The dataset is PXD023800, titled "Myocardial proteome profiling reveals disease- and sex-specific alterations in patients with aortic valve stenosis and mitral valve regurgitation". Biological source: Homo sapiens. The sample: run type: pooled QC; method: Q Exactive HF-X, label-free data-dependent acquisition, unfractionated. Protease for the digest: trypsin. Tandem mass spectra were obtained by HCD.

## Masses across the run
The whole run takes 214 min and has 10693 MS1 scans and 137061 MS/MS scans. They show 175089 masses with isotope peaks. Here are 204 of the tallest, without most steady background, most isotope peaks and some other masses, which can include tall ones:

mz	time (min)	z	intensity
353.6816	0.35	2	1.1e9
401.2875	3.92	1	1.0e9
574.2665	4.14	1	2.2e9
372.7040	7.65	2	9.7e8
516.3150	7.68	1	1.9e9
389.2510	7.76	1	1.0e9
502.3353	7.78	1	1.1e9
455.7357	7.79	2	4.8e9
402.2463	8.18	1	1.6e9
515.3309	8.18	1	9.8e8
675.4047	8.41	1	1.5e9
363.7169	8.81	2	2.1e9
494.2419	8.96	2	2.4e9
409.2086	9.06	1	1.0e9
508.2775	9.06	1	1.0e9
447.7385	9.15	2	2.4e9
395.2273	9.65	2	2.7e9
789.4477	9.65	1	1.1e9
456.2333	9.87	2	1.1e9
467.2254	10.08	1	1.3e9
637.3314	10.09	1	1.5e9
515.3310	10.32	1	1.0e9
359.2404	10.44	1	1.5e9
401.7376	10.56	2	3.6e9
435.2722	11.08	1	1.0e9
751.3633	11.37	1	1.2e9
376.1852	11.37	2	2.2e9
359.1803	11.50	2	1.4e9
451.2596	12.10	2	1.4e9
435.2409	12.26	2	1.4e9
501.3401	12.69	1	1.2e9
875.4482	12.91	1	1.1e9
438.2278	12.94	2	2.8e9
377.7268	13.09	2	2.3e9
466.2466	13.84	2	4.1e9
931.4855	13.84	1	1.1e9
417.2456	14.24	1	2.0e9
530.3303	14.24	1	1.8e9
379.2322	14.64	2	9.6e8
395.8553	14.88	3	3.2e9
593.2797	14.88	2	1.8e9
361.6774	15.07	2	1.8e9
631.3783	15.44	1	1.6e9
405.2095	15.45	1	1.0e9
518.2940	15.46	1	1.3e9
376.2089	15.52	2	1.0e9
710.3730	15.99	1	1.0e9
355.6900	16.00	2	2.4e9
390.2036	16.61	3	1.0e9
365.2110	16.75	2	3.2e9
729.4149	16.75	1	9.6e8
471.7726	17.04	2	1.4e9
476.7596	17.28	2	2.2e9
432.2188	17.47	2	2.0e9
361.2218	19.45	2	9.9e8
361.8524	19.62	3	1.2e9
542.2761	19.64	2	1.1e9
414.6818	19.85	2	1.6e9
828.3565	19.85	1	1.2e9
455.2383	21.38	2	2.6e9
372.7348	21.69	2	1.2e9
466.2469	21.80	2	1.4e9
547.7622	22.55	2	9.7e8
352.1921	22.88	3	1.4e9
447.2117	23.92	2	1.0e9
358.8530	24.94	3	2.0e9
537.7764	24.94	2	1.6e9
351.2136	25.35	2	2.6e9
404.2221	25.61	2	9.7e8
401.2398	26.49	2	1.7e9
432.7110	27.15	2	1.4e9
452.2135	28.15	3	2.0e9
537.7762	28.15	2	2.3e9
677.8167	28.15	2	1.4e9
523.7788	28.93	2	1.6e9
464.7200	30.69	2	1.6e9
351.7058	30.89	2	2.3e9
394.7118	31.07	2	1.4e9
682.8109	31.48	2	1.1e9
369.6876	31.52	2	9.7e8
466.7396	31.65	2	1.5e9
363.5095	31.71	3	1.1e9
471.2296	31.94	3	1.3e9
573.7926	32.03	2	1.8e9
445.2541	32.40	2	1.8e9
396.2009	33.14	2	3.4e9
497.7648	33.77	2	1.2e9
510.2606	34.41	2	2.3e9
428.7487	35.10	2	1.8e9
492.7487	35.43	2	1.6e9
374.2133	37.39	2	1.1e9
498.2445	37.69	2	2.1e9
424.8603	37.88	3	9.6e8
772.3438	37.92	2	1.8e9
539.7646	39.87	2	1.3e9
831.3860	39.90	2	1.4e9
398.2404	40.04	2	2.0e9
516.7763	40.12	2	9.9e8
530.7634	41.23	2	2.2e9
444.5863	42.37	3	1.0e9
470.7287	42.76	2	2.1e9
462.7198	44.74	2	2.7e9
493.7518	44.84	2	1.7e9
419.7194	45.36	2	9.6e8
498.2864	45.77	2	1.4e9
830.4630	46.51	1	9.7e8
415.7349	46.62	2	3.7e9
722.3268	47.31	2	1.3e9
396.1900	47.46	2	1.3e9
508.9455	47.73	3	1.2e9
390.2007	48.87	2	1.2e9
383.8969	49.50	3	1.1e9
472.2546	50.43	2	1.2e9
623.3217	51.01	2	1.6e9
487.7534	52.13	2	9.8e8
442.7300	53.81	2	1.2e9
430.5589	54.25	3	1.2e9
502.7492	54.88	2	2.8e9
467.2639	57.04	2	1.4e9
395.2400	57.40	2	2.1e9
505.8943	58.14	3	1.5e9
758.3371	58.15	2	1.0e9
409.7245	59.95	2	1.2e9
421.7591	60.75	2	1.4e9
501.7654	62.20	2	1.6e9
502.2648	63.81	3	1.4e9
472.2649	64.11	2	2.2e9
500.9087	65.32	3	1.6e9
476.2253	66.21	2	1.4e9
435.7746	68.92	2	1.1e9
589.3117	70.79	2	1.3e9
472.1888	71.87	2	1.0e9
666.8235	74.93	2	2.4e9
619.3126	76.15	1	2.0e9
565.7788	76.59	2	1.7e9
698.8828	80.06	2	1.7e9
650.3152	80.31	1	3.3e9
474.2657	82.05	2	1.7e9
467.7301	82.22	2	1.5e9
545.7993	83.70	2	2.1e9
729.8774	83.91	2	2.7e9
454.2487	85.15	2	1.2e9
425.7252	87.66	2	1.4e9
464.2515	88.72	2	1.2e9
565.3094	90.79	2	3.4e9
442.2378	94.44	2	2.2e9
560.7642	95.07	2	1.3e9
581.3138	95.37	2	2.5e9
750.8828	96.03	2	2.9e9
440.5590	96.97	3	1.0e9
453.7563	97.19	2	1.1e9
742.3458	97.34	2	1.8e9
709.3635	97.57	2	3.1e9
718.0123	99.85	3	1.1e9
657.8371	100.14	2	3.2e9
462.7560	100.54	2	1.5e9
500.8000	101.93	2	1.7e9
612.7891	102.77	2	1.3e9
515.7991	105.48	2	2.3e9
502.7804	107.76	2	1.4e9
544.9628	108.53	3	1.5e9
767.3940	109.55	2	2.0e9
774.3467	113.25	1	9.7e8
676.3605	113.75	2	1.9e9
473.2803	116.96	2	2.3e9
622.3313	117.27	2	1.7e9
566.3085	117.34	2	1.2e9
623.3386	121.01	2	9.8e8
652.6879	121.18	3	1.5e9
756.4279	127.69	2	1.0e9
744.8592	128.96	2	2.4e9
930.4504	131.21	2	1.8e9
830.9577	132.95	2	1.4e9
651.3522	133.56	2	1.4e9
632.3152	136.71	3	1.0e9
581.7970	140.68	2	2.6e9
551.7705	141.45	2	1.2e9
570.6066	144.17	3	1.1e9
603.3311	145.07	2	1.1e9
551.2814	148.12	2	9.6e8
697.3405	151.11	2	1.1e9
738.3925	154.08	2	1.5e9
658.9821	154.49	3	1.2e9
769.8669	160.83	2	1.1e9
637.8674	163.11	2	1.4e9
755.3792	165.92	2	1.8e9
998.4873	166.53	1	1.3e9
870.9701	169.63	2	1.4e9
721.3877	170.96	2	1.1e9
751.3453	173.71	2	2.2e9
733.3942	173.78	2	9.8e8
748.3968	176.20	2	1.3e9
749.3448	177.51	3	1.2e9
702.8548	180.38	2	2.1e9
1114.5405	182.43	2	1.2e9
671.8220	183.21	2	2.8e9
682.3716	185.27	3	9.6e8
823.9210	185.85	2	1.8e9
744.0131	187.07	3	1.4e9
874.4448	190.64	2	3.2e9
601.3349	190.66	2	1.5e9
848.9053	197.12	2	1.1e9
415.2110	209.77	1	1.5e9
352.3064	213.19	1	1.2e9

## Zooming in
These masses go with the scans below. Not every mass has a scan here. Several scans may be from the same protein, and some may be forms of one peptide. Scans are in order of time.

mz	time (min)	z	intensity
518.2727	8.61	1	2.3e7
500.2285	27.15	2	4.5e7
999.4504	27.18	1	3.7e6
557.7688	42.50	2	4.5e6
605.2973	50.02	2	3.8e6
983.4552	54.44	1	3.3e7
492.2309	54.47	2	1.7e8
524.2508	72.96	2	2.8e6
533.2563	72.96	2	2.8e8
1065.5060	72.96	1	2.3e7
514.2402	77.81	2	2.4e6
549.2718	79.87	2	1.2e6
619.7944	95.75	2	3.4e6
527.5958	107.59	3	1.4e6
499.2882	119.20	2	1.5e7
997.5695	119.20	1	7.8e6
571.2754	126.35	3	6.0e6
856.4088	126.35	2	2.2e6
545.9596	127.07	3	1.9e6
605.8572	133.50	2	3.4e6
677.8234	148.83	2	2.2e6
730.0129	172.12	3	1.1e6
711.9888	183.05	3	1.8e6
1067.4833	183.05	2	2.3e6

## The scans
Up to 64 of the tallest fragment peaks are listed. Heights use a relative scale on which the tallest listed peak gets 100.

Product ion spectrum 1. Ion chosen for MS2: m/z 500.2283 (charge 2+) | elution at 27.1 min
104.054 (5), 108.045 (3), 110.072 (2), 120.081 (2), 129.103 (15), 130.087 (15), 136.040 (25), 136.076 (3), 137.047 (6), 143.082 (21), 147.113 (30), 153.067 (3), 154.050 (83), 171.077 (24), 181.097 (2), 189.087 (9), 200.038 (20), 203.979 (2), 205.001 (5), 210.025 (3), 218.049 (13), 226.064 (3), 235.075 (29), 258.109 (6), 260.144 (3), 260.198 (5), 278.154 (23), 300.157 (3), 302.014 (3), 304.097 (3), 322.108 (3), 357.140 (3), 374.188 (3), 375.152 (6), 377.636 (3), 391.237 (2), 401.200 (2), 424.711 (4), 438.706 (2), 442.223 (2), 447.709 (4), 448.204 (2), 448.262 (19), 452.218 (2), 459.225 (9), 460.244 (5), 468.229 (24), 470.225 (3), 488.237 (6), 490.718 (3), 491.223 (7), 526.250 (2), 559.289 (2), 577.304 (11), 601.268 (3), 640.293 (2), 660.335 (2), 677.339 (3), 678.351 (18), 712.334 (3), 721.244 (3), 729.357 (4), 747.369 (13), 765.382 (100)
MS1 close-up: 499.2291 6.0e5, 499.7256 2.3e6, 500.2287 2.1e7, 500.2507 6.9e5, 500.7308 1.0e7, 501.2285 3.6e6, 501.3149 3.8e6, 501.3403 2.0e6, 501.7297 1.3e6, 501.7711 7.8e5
Peak identities:
m/z 147.113: y_1
m/z 278.154: y_2
m/z 391.237: y_3
m/z 448.262: y_4
m/z 577.304: y_5
m/z 678.351: y_6
m/z 765.382: y_7
m/z 235.075: b_2
m/z 322.108: b_3
m/z 129.103: y_1-H2O
m/z 130.087: y_1-NH3
m/z 260.144: y_2-H2O
m/z 559.289: y_5-H2O
m/z 660.335: y_6-H2O
m/z 747.369: y_7-H2O
m/z 374.188: y_7-H2O²⁺
m/z 447.709: y_8-H2O²⁺
m/z 448.204: y_8-NH3²⁺
m/z 171.077: b_2-CH4SO
m/z 258.109: b_3-CH4SO
m/z 304.097: b_3-H2O
m/z 468.229: parent-CH4SO²⁺
m/z 491.223: parent-H2O²⁺
m/z 189.087: int ST
m/z 300.157: int EGL
m/z 375.152: int STEG
m/z 104.054: M immonium
Ranked matches: {"SM(+15.99)STEGLMK": "99%"}
Protein: Citrate synthase, mitochondrial (CS, O75390)

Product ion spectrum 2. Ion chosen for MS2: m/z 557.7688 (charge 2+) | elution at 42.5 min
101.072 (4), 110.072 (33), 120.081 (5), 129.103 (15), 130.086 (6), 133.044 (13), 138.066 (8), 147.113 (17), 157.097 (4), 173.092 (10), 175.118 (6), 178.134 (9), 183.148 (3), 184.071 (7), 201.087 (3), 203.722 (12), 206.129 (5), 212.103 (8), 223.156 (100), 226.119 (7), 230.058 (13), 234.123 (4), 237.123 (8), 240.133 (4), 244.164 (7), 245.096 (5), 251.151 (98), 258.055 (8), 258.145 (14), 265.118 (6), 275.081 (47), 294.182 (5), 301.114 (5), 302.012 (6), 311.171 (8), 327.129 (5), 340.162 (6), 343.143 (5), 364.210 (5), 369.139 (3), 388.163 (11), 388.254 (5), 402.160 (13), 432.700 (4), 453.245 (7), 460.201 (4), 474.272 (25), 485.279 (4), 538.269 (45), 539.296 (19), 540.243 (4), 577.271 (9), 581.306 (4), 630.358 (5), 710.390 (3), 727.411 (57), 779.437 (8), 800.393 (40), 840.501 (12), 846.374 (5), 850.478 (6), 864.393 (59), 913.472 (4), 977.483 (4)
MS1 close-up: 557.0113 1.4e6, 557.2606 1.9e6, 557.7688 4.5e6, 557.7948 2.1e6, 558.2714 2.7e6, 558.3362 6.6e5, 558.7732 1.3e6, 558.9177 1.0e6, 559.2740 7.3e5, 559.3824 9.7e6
Peak identities:
m/z 147.113: y_1
m/z 294.182: y_2
m/z 538.269: y_4
m/z 864.393: y_7
m/z 432.700: y_7²⁺
m/z 977.483: y_8
m/z 251.151: b_2
m/z 577.271: b_5
m/z 129.103: y_1-H2O
m/z 130.086: y_1-NH3
m/z 474.272: y_4-CH4SO
m/z 800.393: y_7-CH4SO
m/z 223.156: a_2
m/z 212.103: int PN
m/z 245.096: int PM(+15.99)
m/z 327.129: int PND
m/z 110.072: H immonium
m/z 120.081: F immonium
Ranked matches: {"HLPNDPM(+15.99)FK": "90%"}
Protein: Citrate synthase, mitochondrial (CS, O75390)
Probably mixed in: C(+57.02)NLPQNLQK, 2+, precursor 557.79. Ions: b_2 275.081, b_3 388.163, y_3 388.254, y_5 630.358, y_6 727.411

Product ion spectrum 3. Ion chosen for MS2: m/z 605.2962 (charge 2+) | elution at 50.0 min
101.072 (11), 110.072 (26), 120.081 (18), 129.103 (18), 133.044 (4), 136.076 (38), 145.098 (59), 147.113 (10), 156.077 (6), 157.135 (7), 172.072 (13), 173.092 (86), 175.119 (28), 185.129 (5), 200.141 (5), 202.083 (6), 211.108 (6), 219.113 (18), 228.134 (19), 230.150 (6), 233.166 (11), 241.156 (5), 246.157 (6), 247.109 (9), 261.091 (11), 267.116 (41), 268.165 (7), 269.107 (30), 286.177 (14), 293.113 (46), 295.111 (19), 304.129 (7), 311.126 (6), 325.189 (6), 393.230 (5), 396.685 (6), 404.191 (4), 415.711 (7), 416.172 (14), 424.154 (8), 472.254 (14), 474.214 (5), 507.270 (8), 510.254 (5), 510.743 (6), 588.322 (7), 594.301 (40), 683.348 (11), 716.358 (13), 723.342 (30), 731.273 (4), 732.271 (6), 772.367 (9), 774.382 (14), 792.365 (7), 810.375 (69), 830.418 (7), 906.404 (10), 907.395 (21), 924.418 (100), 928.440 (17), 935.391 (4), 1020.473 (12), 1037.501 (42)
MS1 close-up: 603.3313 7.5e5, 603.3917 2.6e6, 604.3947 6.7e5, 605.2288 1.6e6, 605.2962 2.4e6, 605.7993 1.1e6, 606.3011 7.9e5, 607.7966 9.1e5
Peak identities:
m/z 175.119: y_1
m/z 246.157: y_2
m/z 507.270: y_4
m/z 594.301: y_5
m/z 723.342: y_6
m/z 810.375: y_7
m/z 924.418: y_8
m/z 1037.501: y_9
m/z 173.092: b_2
m/z 286.177: b_3
m/z 792.365: y_7-H2O
m/z 396.685: y_7-H2O²⁺
m/z 906.404: y_8-H2O
m/z 907.395: y_8-NH3
m/z 1020.473: y_9-NH3
m/z 510.254: y_9-H2O²⁺
m/z 510.743: y_9-NH3²⁺
m/z 268.165: b_3-H2O
m/z 145.098: a_2
m/z 157.135: int AL-CO
m/z 185.129: int AL
m/z 200.141: int LN-CO
m/z 202.083: int NS
m/z 219.113: int FA
m/z 228.134: int LN
m/z 120.081: F immonium
Ranked matches: {"TALNSESNFAR": "99%"}
Protein: Citrate synthase, mitochondrial (CS, O75390)

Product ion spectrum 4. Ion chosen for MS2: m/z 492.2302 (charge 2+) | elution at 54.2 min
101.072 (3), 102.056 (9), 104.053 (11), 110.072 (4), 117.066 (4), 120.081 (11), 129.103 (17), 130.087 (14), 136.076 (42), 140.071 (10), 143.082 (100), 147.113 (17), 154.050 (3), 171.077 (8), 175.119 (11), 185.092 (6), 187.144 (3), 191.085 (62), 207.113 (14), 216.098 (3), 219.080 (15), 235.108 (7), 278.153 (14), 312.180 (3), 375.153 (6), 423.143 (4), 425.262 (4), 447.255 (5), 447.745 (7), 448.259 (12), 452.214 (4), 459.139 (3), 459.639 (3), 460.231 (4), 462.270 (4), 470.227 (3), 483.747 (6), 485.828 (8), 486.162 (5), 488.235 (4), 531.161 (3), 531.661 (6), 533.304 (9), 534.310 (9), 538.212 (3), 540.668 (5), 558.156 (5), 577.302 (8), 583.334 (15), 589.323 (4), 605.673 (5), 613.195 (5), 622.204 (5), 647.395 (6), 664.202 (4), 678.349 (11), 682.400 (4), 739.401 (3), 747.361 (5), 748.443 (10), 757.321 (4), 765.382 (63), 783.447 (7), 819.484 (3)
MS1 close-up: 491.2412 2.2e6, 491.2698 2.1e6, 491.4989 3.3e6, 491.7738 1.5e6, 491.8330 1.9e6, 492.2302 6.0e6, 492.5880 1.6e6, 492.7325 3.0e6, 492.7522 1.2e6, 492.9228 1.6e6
Compared with scan 1, the neutral mass is about 16.00 Da lighter. Shared peaks include that scan's y_1, y_2, y_4, y_5, y_6 and y_7. Shifted by that mass: that scan's b_2 to 219.080.
Peak identities:
m/z 147.113: y_1
m/z 278.153: y_2
m/z 448.259: y_4
m/z 577.302: y_5
m/z 678.349: y_6
m/z 765.382: y_7
m/z 219.080: b_2
m/z 129.103: y_1-H2O
m/z 130.087: y_1-NH3
m/z 191.085: a_2
m/z 375.153: int STEG
m/z 102.056: E immonium
m/z 104.053: M immonium
Ranked matches: {"SMSTEGLMK": "99%"}
Protein: Citrate synthase, mitochondrial (CS, O75390)

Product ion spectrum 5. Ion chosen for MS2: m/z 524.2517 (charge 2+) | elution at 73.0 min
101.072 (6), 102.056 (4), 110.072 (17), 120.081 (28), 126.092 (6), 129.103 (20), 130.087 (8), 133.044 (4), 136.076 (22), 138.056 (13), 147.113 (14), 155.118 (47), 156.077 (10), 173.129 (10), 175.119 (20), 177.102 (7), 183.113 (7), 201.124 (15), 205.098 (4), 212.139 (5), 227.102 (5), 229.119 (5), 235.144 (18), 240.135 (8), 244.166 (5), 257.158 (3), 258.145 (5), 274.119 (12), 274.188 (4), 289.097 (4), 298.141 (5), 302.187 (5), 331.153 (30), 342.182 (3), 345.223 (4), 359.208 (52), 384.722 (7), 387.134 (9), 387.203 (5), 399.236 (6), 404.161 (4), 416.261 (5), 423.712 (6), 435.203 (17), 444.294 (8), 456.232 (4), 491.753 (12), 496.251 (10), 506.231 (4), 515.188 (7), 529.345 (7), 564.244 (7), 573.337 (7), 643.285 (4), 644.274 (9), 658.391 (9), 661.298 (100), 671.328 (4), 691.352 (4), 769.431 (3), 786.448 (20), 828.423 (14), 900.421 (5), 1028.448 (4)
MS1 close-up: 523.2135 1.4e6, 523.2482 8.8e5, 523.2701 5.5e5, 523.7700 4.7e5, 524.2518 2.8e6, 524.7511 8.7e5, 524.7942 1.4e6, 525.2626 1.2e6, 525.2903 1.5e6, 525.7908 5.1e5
Peak identities:
m/z 147.113: y_1
m/z 435.203: y_3
m/z 564.244: y_4
m/z 661.298: y_5
m/z 331.153: y_5²⁺
m/z 205.098: b_2
m/z 274.119: b_3
m/z 387.203: b_4
m/z 129.103: y_1-H2O
m/z 130.087: y_1-NH3
m/z 258.145: y_2-NH3
m/z 643.285: y_5-H2O
m/z 644.274: y_5-NH3
m/z 177.102: a_2
m/z 359.208: a_4
m/z 387.134: int PEC(+57.02)
m/z 101.072: Q immonium
m/z 102.056: E immonium
m/z 120.081: F immonium
m/z 133.044: C(cam) immonium
Ranked matches: {"GFS(-18.01)IPEC(+57.02)QK": "85%"}
Protein: Citrate synthase, mitochondrial (CS, O75390)

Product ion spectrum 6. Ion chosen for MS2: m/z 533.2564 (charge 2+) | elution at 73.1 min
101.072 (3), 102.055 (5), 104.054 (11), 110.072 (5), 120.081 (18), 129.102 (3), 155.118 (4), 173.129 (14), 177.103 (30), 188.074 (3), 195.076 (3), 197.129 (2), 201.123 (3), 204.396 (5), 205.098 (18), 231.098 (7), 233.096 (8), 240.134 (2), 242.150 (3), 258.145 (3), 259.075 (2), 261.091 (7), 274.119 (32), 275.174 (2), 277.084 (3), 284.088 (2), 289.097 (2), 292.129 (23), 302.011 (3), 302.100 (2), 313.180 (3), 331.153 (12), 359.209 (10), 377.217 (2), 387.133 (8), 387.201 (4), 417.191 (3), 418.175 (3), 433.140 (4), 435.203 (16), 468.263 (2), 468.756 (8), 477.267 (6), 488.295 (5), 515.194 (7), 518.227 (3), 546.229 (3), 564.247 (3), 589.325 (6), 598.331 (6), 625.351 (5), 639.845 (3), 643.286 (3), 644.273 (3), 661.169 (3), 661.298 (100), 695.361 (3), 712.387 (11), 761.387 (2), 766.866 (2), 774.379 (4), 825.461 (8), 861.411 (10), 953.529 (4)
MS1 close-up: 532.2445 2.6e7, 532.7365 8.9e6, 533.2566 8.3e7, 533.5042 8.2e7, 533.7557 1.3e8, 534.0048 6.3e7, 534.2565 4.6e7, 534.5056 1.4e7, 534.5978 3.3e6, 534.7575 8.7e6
Compared with scan 5, the neutral mass is about 18.01 Da heavier. The peaks in common include scan 5's b_2, y_3, y_4, y_5 and y_5²⁺. Moved by the same mass: that scan's b_3 to 292.129.
Peak identities:
m/z 275.174: y_2
m/z 435.203: y_3
m/z 564.247: y_4
m/z 661.298: y_5
m/z 331.153: y_5²⁺
m/z 774.379: y_6
m/z 861.411: y_7
m/z 205.098: b_2
m/z 292.129: b_3
m/z 129.102: y_1-H2O
m/z 258.145: y_2-NH3
m/z 417.191: y_3-H2O
m/z 418.175: y_3-NH3
m/z 546.229: y_4-H2O
m/z 643.286: y_5-H2O
m/z 644.273: y_5-NH3
m/z 274.119: b_3-H2O
m/z 387.201: b_4-H2O
m/z 177.103: a_2
m/z 173.129: int SI-CO
m/z 201.123: int SI
m/z 289.097: int C(+57.02)Q
m/z 387.133: int PEC(+57.02)
m/z 515.194: int PEC(+57.02)Q
m/z 101.072: Q immonium
m/z 102.055: E immonium
m/z 120.081: F immonium
Ranked matches: {"GFSIPEC(+57.02)QK": "99%"}
Protein: Citrate synthase, mitochondrial (CS, O75390)

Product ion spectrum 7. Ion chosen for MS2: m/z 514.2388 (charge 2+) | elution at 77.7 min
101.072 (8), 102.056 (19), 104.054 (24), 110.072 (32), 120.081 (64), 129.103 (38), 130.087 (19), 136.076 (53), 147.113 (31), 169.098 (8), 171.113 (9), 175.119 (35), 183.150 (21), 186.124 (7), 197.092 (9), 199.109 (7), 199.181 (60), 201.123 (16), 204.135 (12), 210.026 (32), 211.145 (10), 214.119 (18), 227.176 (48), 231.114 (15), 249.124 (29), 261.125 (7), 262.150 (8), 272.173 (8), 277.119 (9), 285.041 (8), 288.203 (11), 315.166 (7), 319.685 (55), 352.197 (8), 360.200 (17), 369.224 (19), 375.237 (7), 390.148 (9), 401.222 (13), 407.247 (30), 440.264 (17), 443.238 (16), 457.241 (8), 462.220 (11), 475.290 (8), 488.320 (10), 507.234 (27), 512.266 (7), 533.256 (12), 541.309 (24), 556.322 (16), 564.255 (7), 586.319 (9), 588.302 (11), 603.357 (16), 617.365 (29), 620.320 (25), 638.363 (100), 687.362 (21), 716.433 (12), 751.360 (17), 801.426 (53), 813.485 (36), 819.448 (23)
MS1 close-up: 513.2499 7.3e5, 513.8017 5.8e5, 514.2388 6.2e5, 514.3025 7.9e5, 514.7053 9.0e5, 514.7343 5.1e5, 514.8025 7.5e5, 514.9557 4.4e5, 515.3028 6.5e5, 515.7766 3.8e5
Peak identities:
m/z 175.119: y_1
m/z 360.200: y_3
m/z 507.234: y_4
m/z 620.320: y_5
m/z 751.360: y_6
m/z 277.119: b_2
m/z 443.238: y_4-CH4SO
m/z 556.322: y_5-CH4SO
m/z 687.362: y_6-CH4SO
m/z 390.148: b_3-H2O
m/z 102.056: a_1
m/z 249.124: a_2
m/z 104.054: M immonium
m/z 120.081: F immonium
Ranked matches: {"EFMLM(+15.99)NAR": "99%"}
Protein: Plasminogen receptor (KT) (PLGRKT, Q9HBL7)
Probably mixed in: IIYPTAPPR, 2+, precursor 514.30. Ions: b_2 227.176, y_2 272.173, y_3 369.224, y_4 440.264, y_5 541.309, y_6 638.363, y_7 801.426

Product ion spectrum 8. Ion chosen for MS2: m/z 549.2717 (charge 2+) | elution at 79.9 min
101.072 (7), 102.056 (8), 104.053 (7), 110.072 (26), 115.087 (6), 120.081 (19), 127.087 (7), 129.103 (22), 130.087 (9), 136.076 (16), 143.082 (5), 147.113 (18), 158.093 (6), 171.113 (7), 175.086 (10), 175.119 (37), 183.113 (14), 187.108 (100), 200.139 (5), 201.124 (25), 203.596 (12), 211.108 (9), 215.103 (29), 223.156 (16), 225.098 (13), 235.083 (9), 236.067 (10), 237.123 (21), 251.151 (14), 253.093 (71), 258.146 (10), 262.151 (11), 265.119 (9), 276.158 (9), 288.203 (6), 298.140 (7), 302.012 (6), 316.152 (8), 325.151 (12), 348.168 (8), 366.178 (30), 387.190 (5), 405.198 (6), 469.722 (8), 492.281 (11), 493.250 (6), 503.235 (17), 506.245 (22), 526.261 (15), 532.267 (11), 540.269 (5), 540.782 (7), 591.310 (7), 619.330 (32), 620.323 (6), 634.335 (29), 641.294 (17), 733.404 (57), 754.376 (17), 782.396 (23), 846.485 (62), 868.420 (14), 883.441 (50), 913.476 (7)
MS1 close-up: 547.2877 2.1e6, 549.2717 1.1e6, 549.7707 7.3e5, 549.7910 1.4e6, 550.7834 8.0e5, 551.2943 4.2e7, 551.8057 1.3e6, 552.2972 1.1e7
Peak identities:
m/z 147.113: y_1
m/z 276.158: y_2
m/z 405.198: y_3
m/z 506.245: y_4
m/z 619.330: y_5
m/z 782.396: y_6
m/z 883.441: y_7
m/z 215.103: b_2
m/z 316.152: b_3
m/z 129.103: y_1-H2O
m/z 130.087: y_1-NH3
m/z 258.146: y_2-H2O
m/z 387.190: y_3-H2O
m/z 298.140: b_3-H2O
m/z 187.108: a_2
m/z 540.269: parent-H2O²⁺
m/z 102.056: E immonium
m/z 136.076: Y immonium
Ranked matches: {"DVTYLTEEK": "99%"}
Protein: Ubiquitin-protein ligase E3A (UBE3A, Q05086)

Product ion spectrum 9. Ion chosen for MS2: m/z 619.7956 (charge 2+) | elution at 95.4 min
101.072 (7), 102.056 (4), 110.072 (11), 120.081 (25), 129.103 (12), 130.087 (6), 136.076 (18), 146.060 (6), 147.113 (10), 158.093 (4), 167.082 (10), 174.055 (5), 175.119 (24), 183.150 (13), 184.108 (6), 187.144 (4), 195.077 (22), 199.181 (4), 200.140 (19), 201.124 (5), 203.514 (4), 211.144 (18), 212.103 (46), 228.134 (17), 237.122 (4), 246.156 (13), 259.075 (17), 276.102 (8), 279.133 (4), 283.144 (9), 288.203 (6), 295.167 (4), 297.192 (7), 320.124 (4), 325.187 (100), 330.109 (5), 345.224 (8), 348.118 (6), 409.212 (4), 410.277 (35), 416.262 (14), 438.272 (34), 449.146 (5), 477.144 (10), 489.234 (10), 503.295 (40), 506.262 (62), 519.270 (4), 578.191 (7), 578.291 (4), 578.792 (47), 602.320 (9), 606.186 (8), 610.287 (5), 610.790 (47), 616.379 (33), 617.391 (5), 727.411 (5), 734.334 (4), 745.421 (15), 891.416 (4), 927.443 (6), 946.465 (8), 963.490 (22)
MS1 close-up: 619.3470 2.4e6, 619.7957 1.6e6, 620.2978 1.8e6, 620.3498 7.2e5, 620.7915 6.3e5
Peak identities: none
Ranked matches: unknown

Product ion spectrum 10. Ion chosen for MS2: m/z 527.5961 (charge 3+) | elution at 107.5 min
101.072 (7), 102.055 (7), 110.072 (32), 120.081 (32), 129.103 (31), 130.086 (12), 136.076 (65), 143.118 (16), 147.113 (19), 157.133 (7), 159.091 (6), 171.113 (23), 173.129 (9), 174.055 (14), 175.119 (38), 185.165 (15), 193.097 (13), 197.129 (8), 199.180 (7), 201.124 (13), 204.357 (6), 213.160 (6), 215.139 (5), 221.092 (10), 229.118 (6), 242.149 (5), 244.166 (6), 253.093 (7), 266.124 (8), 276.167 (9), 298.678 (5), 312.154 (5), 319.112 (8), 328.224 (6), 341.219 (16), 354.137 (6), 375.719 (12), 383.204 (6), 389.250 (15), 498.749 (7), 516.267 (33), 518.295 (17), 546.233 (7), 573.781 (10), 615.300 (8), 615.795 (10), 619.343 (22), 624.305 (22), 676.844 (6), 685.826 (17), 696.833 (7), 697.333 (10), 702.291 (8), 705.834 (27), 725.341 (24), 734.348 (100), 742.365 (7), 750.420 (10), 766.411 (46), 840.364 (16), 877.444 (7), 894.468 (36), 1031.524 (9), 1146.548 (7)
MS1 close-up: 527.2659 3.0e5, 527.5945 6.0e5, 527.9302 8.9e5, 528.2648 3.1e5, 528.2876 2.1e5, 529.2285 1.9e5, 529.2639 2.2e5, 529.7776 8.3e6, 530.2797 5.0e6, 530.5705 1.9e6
Peak identities:
m/z 175.119: y_1
m/z 276.167: y_2
m/z 389.250: y_3
m/z 518.295: y_4
m/z 619.343: y_5
m/z 766.411: y_6
m/z 894.468: y_7
m/z 1031.524: y_8
m/z 516.267: y_8²⁺
m/z 1146.548: y_9
m/z 573.781: y_9²⁺
m/z 624.305: y_10²⁺
m/z 705.834: y_11²⁺
m/z 734.348: y_12²⁺
m/z 171.113: b_2
m/z 877.444: y_7-NH3
m/z 615.300: y_10-H2O²⁺
m/z 615.795: y_10-NH3²⁺
m/z 696.833: y_11-H2O²⁺
m/z 725.341: y_12-H2O²⁺
m/z 143.118: a_2
m/z 193.097: int GY-CO
m/z 197.129: int LT-H2O
m/z 215.139: int LT
m/z 221.092: int GY
m/z 253.093: int DH
m/z 266.124: int HQ
m/z 101.072: Q immonium
m/z 102.055: E immonium
m/z 110.072: H immonium
m/z 120.081: F immonium
m/z 136.076: Y immonium
m/z 697.333: y_11-H2O²⁺ iso1
Ranked matches: {"LGYTDHQFTELTR": "99%"}
Protein: Citrate synthase, mitochondrial (CS, O75390)

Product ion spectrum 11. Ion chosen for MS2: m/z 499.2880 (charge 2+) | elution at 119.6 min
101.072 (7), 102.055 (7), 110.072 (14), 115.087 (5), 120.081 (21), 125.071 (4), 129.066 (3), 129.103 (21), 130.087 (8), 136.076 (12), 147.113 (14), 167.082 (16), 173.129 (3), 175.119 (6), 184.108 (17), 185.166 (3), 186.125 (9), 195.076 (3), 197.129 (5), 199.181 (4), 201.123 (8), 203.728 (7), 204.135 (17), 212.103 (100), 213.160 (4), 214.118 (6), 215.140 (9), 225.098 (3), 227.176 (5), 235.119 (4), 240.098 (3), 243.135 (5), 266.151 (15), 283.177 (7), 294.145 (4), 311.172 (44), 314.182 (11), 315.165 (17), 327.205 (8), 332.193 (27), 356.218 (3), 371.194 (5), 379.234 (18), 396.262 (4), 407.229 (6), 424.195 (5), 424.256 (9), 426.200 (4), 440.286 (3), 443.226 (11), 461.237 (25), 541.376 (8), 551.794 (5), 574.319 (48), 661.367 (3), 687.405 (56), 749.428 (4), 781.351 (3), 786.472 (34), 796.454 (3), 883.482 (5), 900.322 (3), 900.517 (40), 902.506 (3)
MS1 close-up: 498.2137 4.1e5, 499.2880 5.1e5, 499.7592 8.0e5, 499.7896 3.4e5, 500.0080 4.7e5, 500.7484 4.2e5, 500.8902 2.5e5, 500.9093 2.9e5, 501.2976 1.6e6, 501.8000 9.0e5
Peak identities:
m/z 147.113: y_1
m/z 204.135: y_2
m/z 332.193: y_3
m/z 461.237: y_4
m/z 574.319: y_5
m/z 687.405: y_6
m/z 786.472: y_7
m/z 900.517: y_8
m/z 212.103: b_2
m/z 311.172: b_3
m/z 424.256: b_4
m/z 129.103: y_1-H2O
m/z 130.087: y_1-NH3
m/z 186.125: y_2-H2O
m/z 314.182: y_3-H2O
m/z 315.165: y_3-NH3
m/z 443.226: y_4-H2O
m/z 883.482: y_8-NH3
m/z 195.076: b_2-NH3
m/z 294.145: b_3-NH3
m/z 407.229: b_4-NH3
m/z 184.108: a_2
m/z 283.177: a_3
m/z 396.262: a_4
m/z 185.166: int VL-CO
m/z 199.181: int LL-CO
m/z 213.160: int VL
m/z 214.118: int NV
m/z 215.140: int LE-CO
m/z 227.176: int LL
m/z 243.135: int LE
m/z 327.205: int NVL
m/z 356.218: int LLE
m/z 371.194: int LEQ
m/z 440.286: int NVLL
m/z 101.072: Q immonium
m/z 102.055: E immonium
Ranked matches: {"PNVLLEQGK": "99%"}
Protein: Citrate synthase, mitochondrial (CS, O75390)

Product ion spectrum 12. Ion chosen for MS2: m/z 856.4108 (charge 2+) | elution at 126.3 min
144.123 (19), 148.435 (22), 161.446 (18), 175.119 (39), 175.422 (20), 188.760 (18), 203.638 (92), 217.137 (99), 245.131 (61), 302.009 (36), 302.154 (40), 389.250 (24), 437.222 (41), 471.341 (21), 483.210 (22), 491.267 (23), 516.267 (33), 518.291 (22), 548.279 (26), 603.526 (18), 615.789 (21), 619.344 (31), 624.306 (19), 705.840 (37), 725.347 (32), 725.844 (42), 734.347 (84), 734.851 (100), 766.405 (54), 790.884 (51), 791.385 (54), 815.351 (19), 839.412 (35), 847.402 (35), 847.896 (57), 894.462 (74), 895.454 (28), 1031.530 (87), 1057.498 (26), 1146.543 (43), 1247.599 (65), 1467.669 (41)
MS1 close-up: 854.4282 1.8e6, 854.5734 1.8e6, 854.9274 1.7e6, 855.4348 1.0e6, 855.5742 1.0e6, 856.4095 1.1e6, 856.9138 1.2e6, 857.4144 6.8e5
Against scan 10, this peptide measures about 131.04 Da heavier. Recurring here: that scan's y_6, y_7, y_8, y_8²⁺, y_9, y_10²⁺, y_11²⁺ and y_12²⁺. Moved by the same mass: scan 10's b_2 to 302.154 (b_3 here).
Peak identities:
m/z 175.119: y_1
m/z 389.250: y_3
m/z 518.291: y_4
m/z 619.344: y_5
m/z 766.405: y_6
m/z 894.462: y_7
m/z 1031.530: y_8
m/z 516.267: y_8²⁺
m/z 1146.543: y_9
m/z 1247.599: y_10
m/z 624.306: y_10²⁺
m/z 705.840: y_11²⁺
m/z 1467.669: y_12
m/z 734.347: y_12²⁺
m/z 790.884: y_13²⁺
m/z 245.131: b_2
m/z 302.154: b_3
m/z 615.789: y_10-NH3²⁺
m/z 725.347: y_12-H2O²⁺
m/z 725.844: y_12-NH3²⁺
m/z 217.137: a_2
m/z 847.402: parent-H2O²⁺
m/z 847.896: parent-NH3²⁺
m/z 734.851: y_12²⁺ iso1
m/z 791.385: y_13²⁺ iso1
Ranked matches: {"MLGYTDHQFTELTR": "99%"}
Protein: Citrate synthase, mitochondrial (CS, O75390)

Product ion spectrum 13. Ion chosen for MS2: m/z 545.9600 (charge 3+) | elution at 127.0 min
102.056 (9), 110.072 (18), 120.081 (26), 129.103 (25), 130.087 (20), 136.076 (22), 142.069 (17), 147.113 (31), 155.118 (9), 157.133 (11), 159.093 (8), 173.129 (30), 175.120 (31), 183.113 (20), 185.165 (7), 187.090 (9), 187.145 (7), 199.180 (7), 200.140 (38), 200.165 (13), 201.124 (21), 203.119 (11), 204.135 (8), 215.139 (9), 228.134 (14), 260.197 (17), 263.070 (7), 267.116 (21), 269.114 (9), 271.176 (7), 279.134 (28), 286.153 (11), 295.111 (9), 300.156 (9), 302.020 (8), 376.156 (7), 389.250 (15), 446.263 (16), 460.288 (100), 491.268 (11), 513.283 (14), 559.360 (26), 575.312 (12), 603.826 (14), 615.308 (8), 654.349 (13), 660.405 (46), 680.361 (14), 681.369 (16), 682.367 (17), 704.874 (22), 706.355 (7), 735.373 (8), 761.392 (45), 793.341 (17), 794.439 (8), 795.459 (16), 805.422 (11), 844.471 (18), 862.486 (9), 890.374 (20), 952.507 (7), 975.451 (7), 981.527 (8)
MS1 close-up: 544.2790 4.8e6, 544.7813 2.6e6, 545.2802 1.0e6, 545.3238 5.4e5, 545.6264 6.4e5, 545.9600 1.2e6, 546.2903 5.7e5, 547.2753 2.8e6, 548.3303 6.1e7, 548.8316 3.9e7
Peak identities:
m/z 175.120: y_1
m/z 844.471: y_6
m/z 981.527: y_7
m/z 491.268: y_7²⁺
m/z 575.312: y_9²⁺
m/z 603.826: y_10²⁺
m/z 654.349: y_11²⁺
m/z 704.874: y_12²⁺
m/z 228.134: b_2
m/z 286.153: y_2-NH3
m/z 200.140: a_2
m/z 102.056: E immonium
m/z 110.072: H immonium
m/z 159.093: W immonium
Ranked matches: {"NLTTGPAHWELLQR": "99%"}
Protein: Omega-amidase NIT2 (NIT2, Q9NQR4)

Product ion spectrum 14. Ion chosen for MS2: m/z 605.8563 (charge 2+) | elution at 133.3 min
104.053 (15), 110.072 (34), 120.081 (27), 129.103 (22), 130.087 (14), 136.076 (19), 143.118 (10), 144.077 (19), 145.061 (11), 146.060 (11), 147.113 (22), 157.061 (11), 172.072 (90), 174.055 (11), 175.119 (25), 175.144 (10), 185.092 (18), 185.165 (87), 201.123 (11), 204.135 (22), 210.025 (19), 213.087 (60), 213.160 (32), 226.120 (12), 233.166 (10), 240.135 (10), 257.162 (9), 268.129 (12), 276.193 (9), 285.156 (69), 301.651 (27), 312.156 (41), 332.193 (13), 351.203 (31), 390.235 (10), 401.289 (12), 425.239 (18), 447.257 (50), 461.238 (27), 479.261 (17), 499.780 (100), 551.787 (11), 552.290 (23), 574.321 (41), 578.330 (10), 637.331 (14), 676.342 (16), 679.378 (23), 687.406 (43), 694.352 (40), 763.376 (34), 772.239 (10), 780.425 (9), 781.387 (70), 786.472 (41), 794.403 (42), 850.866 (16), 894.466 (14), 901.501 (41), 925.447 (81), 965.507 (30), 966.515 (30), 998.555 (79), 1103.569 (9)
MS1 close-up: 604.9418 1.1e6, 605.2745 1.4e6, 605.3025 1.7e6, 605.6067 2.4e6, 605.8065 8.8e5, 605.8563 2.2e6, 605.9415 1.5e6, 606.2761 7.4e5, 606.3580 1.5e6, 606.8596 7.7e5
Against scan 11, the neutral mass is about 213.14 Da heavier. Shared peaks include scan 11's y_1, y_2, y_3, y_4, y_5, y_6 and y_7. Moved by the same mass: scan 11's b_2 to 425.239 (b_4 here).
Peak identities:
m/z 147.113: y_1
m/z 204.135: y_2
m/z 332.193: y_3
m/z 461.238: y_4
m/z 574.321: y_5
m/z 687.406: y_6
m/z 786.472: y_7
m/z 901.501: y_8
m/z 998.555: y_9
m/z 499.780: y_9²⁺
m/z 213.160: b_2
m/z 425.239: b_4
m/z 129.103: y_1-H2O
m/z 130.087: y_1-NH3
m/z 185.165: a_2
m/z 312.156: int VPN(+0.98)
Ranked matches: {"IVPN(+0.98)VLLEQGK": "99%"}
Protein: Citrate synthase, mitochondrial (CS, O75390)

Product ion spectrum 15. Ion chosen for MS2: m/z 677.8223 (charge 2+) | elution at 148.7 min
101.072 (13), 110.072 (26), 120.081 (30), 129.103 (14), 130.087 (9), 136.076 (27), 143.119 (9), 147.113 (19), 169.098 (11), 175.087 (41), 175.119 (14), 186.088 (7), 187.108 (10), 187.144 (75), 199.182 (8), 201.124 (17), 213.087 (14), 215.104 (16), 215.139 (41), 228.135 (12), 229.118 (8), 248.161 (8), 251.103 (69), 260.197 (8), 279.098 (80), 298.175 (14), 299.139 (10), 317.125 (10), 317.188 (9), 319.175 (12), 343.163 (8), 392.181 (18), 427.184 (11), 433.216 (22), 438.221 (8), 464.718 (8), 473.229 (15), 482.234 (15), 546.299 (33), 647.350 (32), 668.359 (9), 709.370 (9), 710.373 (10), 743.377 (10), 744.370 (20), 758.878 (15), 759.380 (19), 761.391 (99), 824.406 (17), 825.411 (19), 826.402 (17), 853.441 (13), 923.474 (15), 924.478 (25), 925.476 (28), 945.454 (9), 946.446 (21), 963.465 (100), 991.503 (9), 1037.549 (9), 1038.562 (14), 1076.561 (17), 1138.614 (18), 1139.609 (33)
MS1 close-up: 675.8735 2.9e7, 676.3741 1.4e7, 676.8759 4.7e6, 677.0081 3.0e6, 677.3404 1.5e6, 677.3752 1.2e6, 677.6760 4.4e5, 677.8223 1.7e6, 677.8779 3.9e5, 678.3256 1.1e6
Peak identities:
m/z 175.119: y_1
m/z 319.175: y_3
m/z 433.216: y_4
m/z 546.299: y_5
m/z 647.350: y_6
m/z 761.391: y_7
m/z 963.465: y_8
m/z 482.234: y_8²⁺
m/z 1076.561: y_9
m/z 279.098: b_2
m/z 392.181: b_3
m/z 743.377: y_7-H2O
m/z 744.370: y_7-NH3
m/z 945.454: y_8-H2O
m/z 946.446: y_8-NH3
m/z 473.229: y_8-H2O²⁺
m/z 251.103: a_2
m/z 187.144: int TL-CO
m/z 215.139: int TL
m/z 228.135: int LN
m/z 317.125: int W(+15.99)N
m/z 136.076: Y immonium
Ranked matches: {"DYIW(+15.99)NTLNSGR": "90%"}
Protein: Citrate synthase, mitochondrial (CS, O75390)

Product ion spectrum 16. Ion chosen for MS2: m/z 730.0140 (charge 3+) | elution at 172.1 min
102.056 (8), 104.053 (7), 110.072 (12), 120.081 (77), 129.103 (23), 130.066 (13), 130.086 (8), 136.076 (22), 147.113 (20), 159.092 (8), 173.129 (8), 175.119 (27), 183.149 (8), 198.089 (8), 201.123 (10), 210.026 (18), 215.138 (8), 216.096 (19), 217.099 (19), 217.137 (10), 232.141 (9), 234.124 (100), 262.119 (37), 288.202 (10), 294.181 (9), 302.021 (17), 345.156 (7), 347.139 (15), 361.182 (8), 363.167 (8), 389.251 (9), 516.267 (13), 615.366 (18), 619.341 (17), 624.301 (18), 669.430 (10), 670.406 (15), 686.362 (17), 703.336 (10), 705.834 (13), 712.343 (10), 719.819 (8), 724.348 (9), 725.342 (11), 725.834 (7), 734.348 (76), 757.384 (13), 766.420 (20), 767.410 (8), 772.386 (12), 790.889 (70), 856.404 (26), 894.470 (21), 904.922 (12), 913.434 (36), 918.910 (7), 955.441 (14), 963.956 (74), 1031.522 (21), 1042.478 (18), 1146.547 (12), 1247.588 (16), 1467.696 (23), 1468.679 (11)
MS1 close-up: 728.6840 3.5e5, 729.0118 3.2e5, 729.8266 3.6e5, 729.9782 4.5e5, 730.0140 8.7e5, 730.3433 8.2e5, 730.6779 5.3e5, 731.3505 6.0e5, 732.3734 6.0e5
Against scan 12, this peptide measures about 476.21 Da heavier. Recurring here: that scan's y_8²⁺, y_9, y_10, y_10²⁺, y_11²⁺, y_12, y_12²⁺ and y_13²⁺.
Peak identities:
m/z 175.119: y_1
m/z 389.251: y_3
m/z 619.341: y_5
m/z 766.420: y_6
m/z 894.470: y_7
m/z 1031.522: y_8
m/z 516.267: y_8²⁺
m/z 1146.547: y_9
m/z 1247.588: y_10
m/z 624.301: y_10²⁺
m/z 705.834: y_11²⁺
m/z 1467.696: y_12
m/z 734.348: y_12²⁺
m/z 790.889: y_13²⁺
m/z 856.404: y_14²⁺
m/z 913.434: y_15²⁺
m/z 963.956: y_16²⁺
m/z 262.119: b_2
m/z 363.167: b_3
m/z 1042.478: b_9
m/z 725.342: y_12-H2O²⁺
m/z 725.834: y_12-NH3²⁺
m/z 904.922: y_15-NH3²⁺
m/z 955.441: y_16-NH3²⁺
m/z 345.156: b_3-H2O
m/z 703.336: b_6-H2O
m/z 234.124: a_2
m/z 198.089: int TN-H2O
m/z 215.138: int LT
m/z 216.096: int TN
m/z 347.139: int TNM
m/z 102.056: E immonium
m/z 104.053: M immonium
m/z 110.072: H immonium
m/z 120.081: F immonium
m/z 136.076: Y immonium
Ranked matches: {"NFTNMLGYTDHQFTELTR": "99%"}
Protein: Citrate synthase, mitochondrial (CS, O75390)

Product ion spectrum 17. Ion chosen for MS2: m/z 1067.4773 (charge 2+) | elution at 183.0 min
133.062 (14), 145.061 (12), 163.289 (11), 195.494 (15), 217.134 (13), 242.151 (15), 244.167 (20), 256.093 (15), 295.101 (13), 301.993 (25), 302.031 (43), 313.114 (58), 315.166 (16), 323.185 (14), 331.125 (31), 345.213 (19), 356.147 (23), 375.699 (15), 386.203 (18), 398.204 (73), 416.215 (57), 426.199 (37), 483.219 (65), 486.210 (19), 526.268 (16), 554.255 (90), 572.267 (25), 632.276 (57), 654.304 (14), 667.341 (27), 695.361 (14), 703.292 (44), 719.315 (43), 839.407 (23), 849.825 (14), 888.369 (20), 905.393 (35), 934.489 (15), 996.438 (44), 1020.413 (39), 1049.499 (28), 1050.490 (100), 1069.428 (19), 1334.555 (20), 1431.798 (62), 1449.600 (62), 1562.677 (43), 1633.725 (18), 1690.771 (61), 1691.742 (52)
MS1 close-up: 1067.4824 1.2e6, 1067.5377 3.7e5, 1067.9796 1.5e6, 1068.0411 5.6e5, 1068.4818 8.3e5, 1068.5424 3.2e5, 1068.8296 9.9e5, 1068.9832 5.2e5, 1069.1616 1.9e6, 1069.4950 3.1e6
Peak identities:
m/z 133.062: y_1
m/z 632.276: y_5
m/z 719.315: y_6
m/z 905.393: y_7
m/z 1020.413: y_8
m/z 1334.555: y_11
m/z 1449.600: y_12
m/z 1562.677: y_13
m/z 1633.725: y_14
m/z 1690.771: y_15
m/z 331.125: b_4
m/z 572.267: b_7
m/z 888.369: y_7-NH3
m/z 256.093: b_3-H2O
m/z 313.114: b_4-H2O
m/z 426.199: b_5-H2O
m/z 483.219: b_6-H2O
m/z 554.255: b_7-H2O
m/z 667.341: b_8-H2O
m/z 145.061: int GS
m/z 242.151: int IGA
m/z 315.166: int SNL
m/z 486.210: int SHNF
Ranked matches: {"EGSGIGAIDSNLDWSHNFTN": "99%"}
Protein: Citrate synthase, mitochondrial (CS, O75390)

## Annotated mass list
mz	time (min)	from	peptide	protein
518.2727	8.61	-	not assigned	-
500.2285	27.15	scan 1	SM(+15.99)STEGLMK	CS
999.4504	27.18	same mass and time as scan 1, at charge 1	SM(+15.99)STEGLMK	CS
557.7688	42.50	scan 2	HLPNDPM(+15.99)FK	CS
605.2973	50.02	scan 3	TALNSESNFAR	CS
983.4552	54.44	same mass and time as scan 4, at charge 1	SMSTEGLMK	CS
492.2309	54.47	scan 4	SMSTEGLMK	CS
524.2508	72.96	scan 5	GFS(-18.01)IPEC(+57.02)QK	CS
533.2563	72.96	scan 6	GFSIPEC(+57.02)QK	CS
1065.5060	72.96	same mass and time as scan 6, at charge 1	GFSIPEC(+57.02)QK	CS
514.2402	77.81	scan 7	EFMLM(+15.99)NAR	PLGRKT
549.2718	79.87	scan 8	DVTYLTEEK	UBE3A
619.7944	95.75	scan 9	not assigned	-
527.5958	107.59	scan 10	LGYTDHQFTELTR	CS
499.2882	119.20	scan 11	PNVLLEQGK	CS
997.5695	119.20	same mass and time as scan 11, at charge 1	PNVLLEQGK	CS
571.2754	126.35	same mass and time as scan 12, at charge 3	MLGYTDHQFTELTR	CS
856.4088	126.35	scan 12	MLGYTDHQFTELTR	CS
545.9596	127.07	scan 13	NLTTGPAHWELLQR	NIT2
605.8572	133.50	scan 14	IVPN(+0.98)VLLEQGK	CS
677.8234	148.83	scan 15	DYIW(+15.99)NTLNSGR	CS
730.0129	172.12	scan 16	NFTNMLGYTDHQFTELTR	CS
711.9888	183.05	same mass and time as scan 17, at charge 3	EGSGIGAIDSNLDWSHNFTN	CS
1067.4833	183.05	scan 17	EGSGIGAIDSNLDWSHNFTN	CS

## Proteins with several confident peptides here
- Scans 1, 2, 3, 4, 5, 6, 10, 11, 12, 14, 15, 16 and 17: 11 peptides of Citrate synthase, mitochondrial (CS, O75390). These scans cover residues 95-103, 173-183, 223-256, 330-340, 367-375, 383-393 and 451-459 of its 466 residues.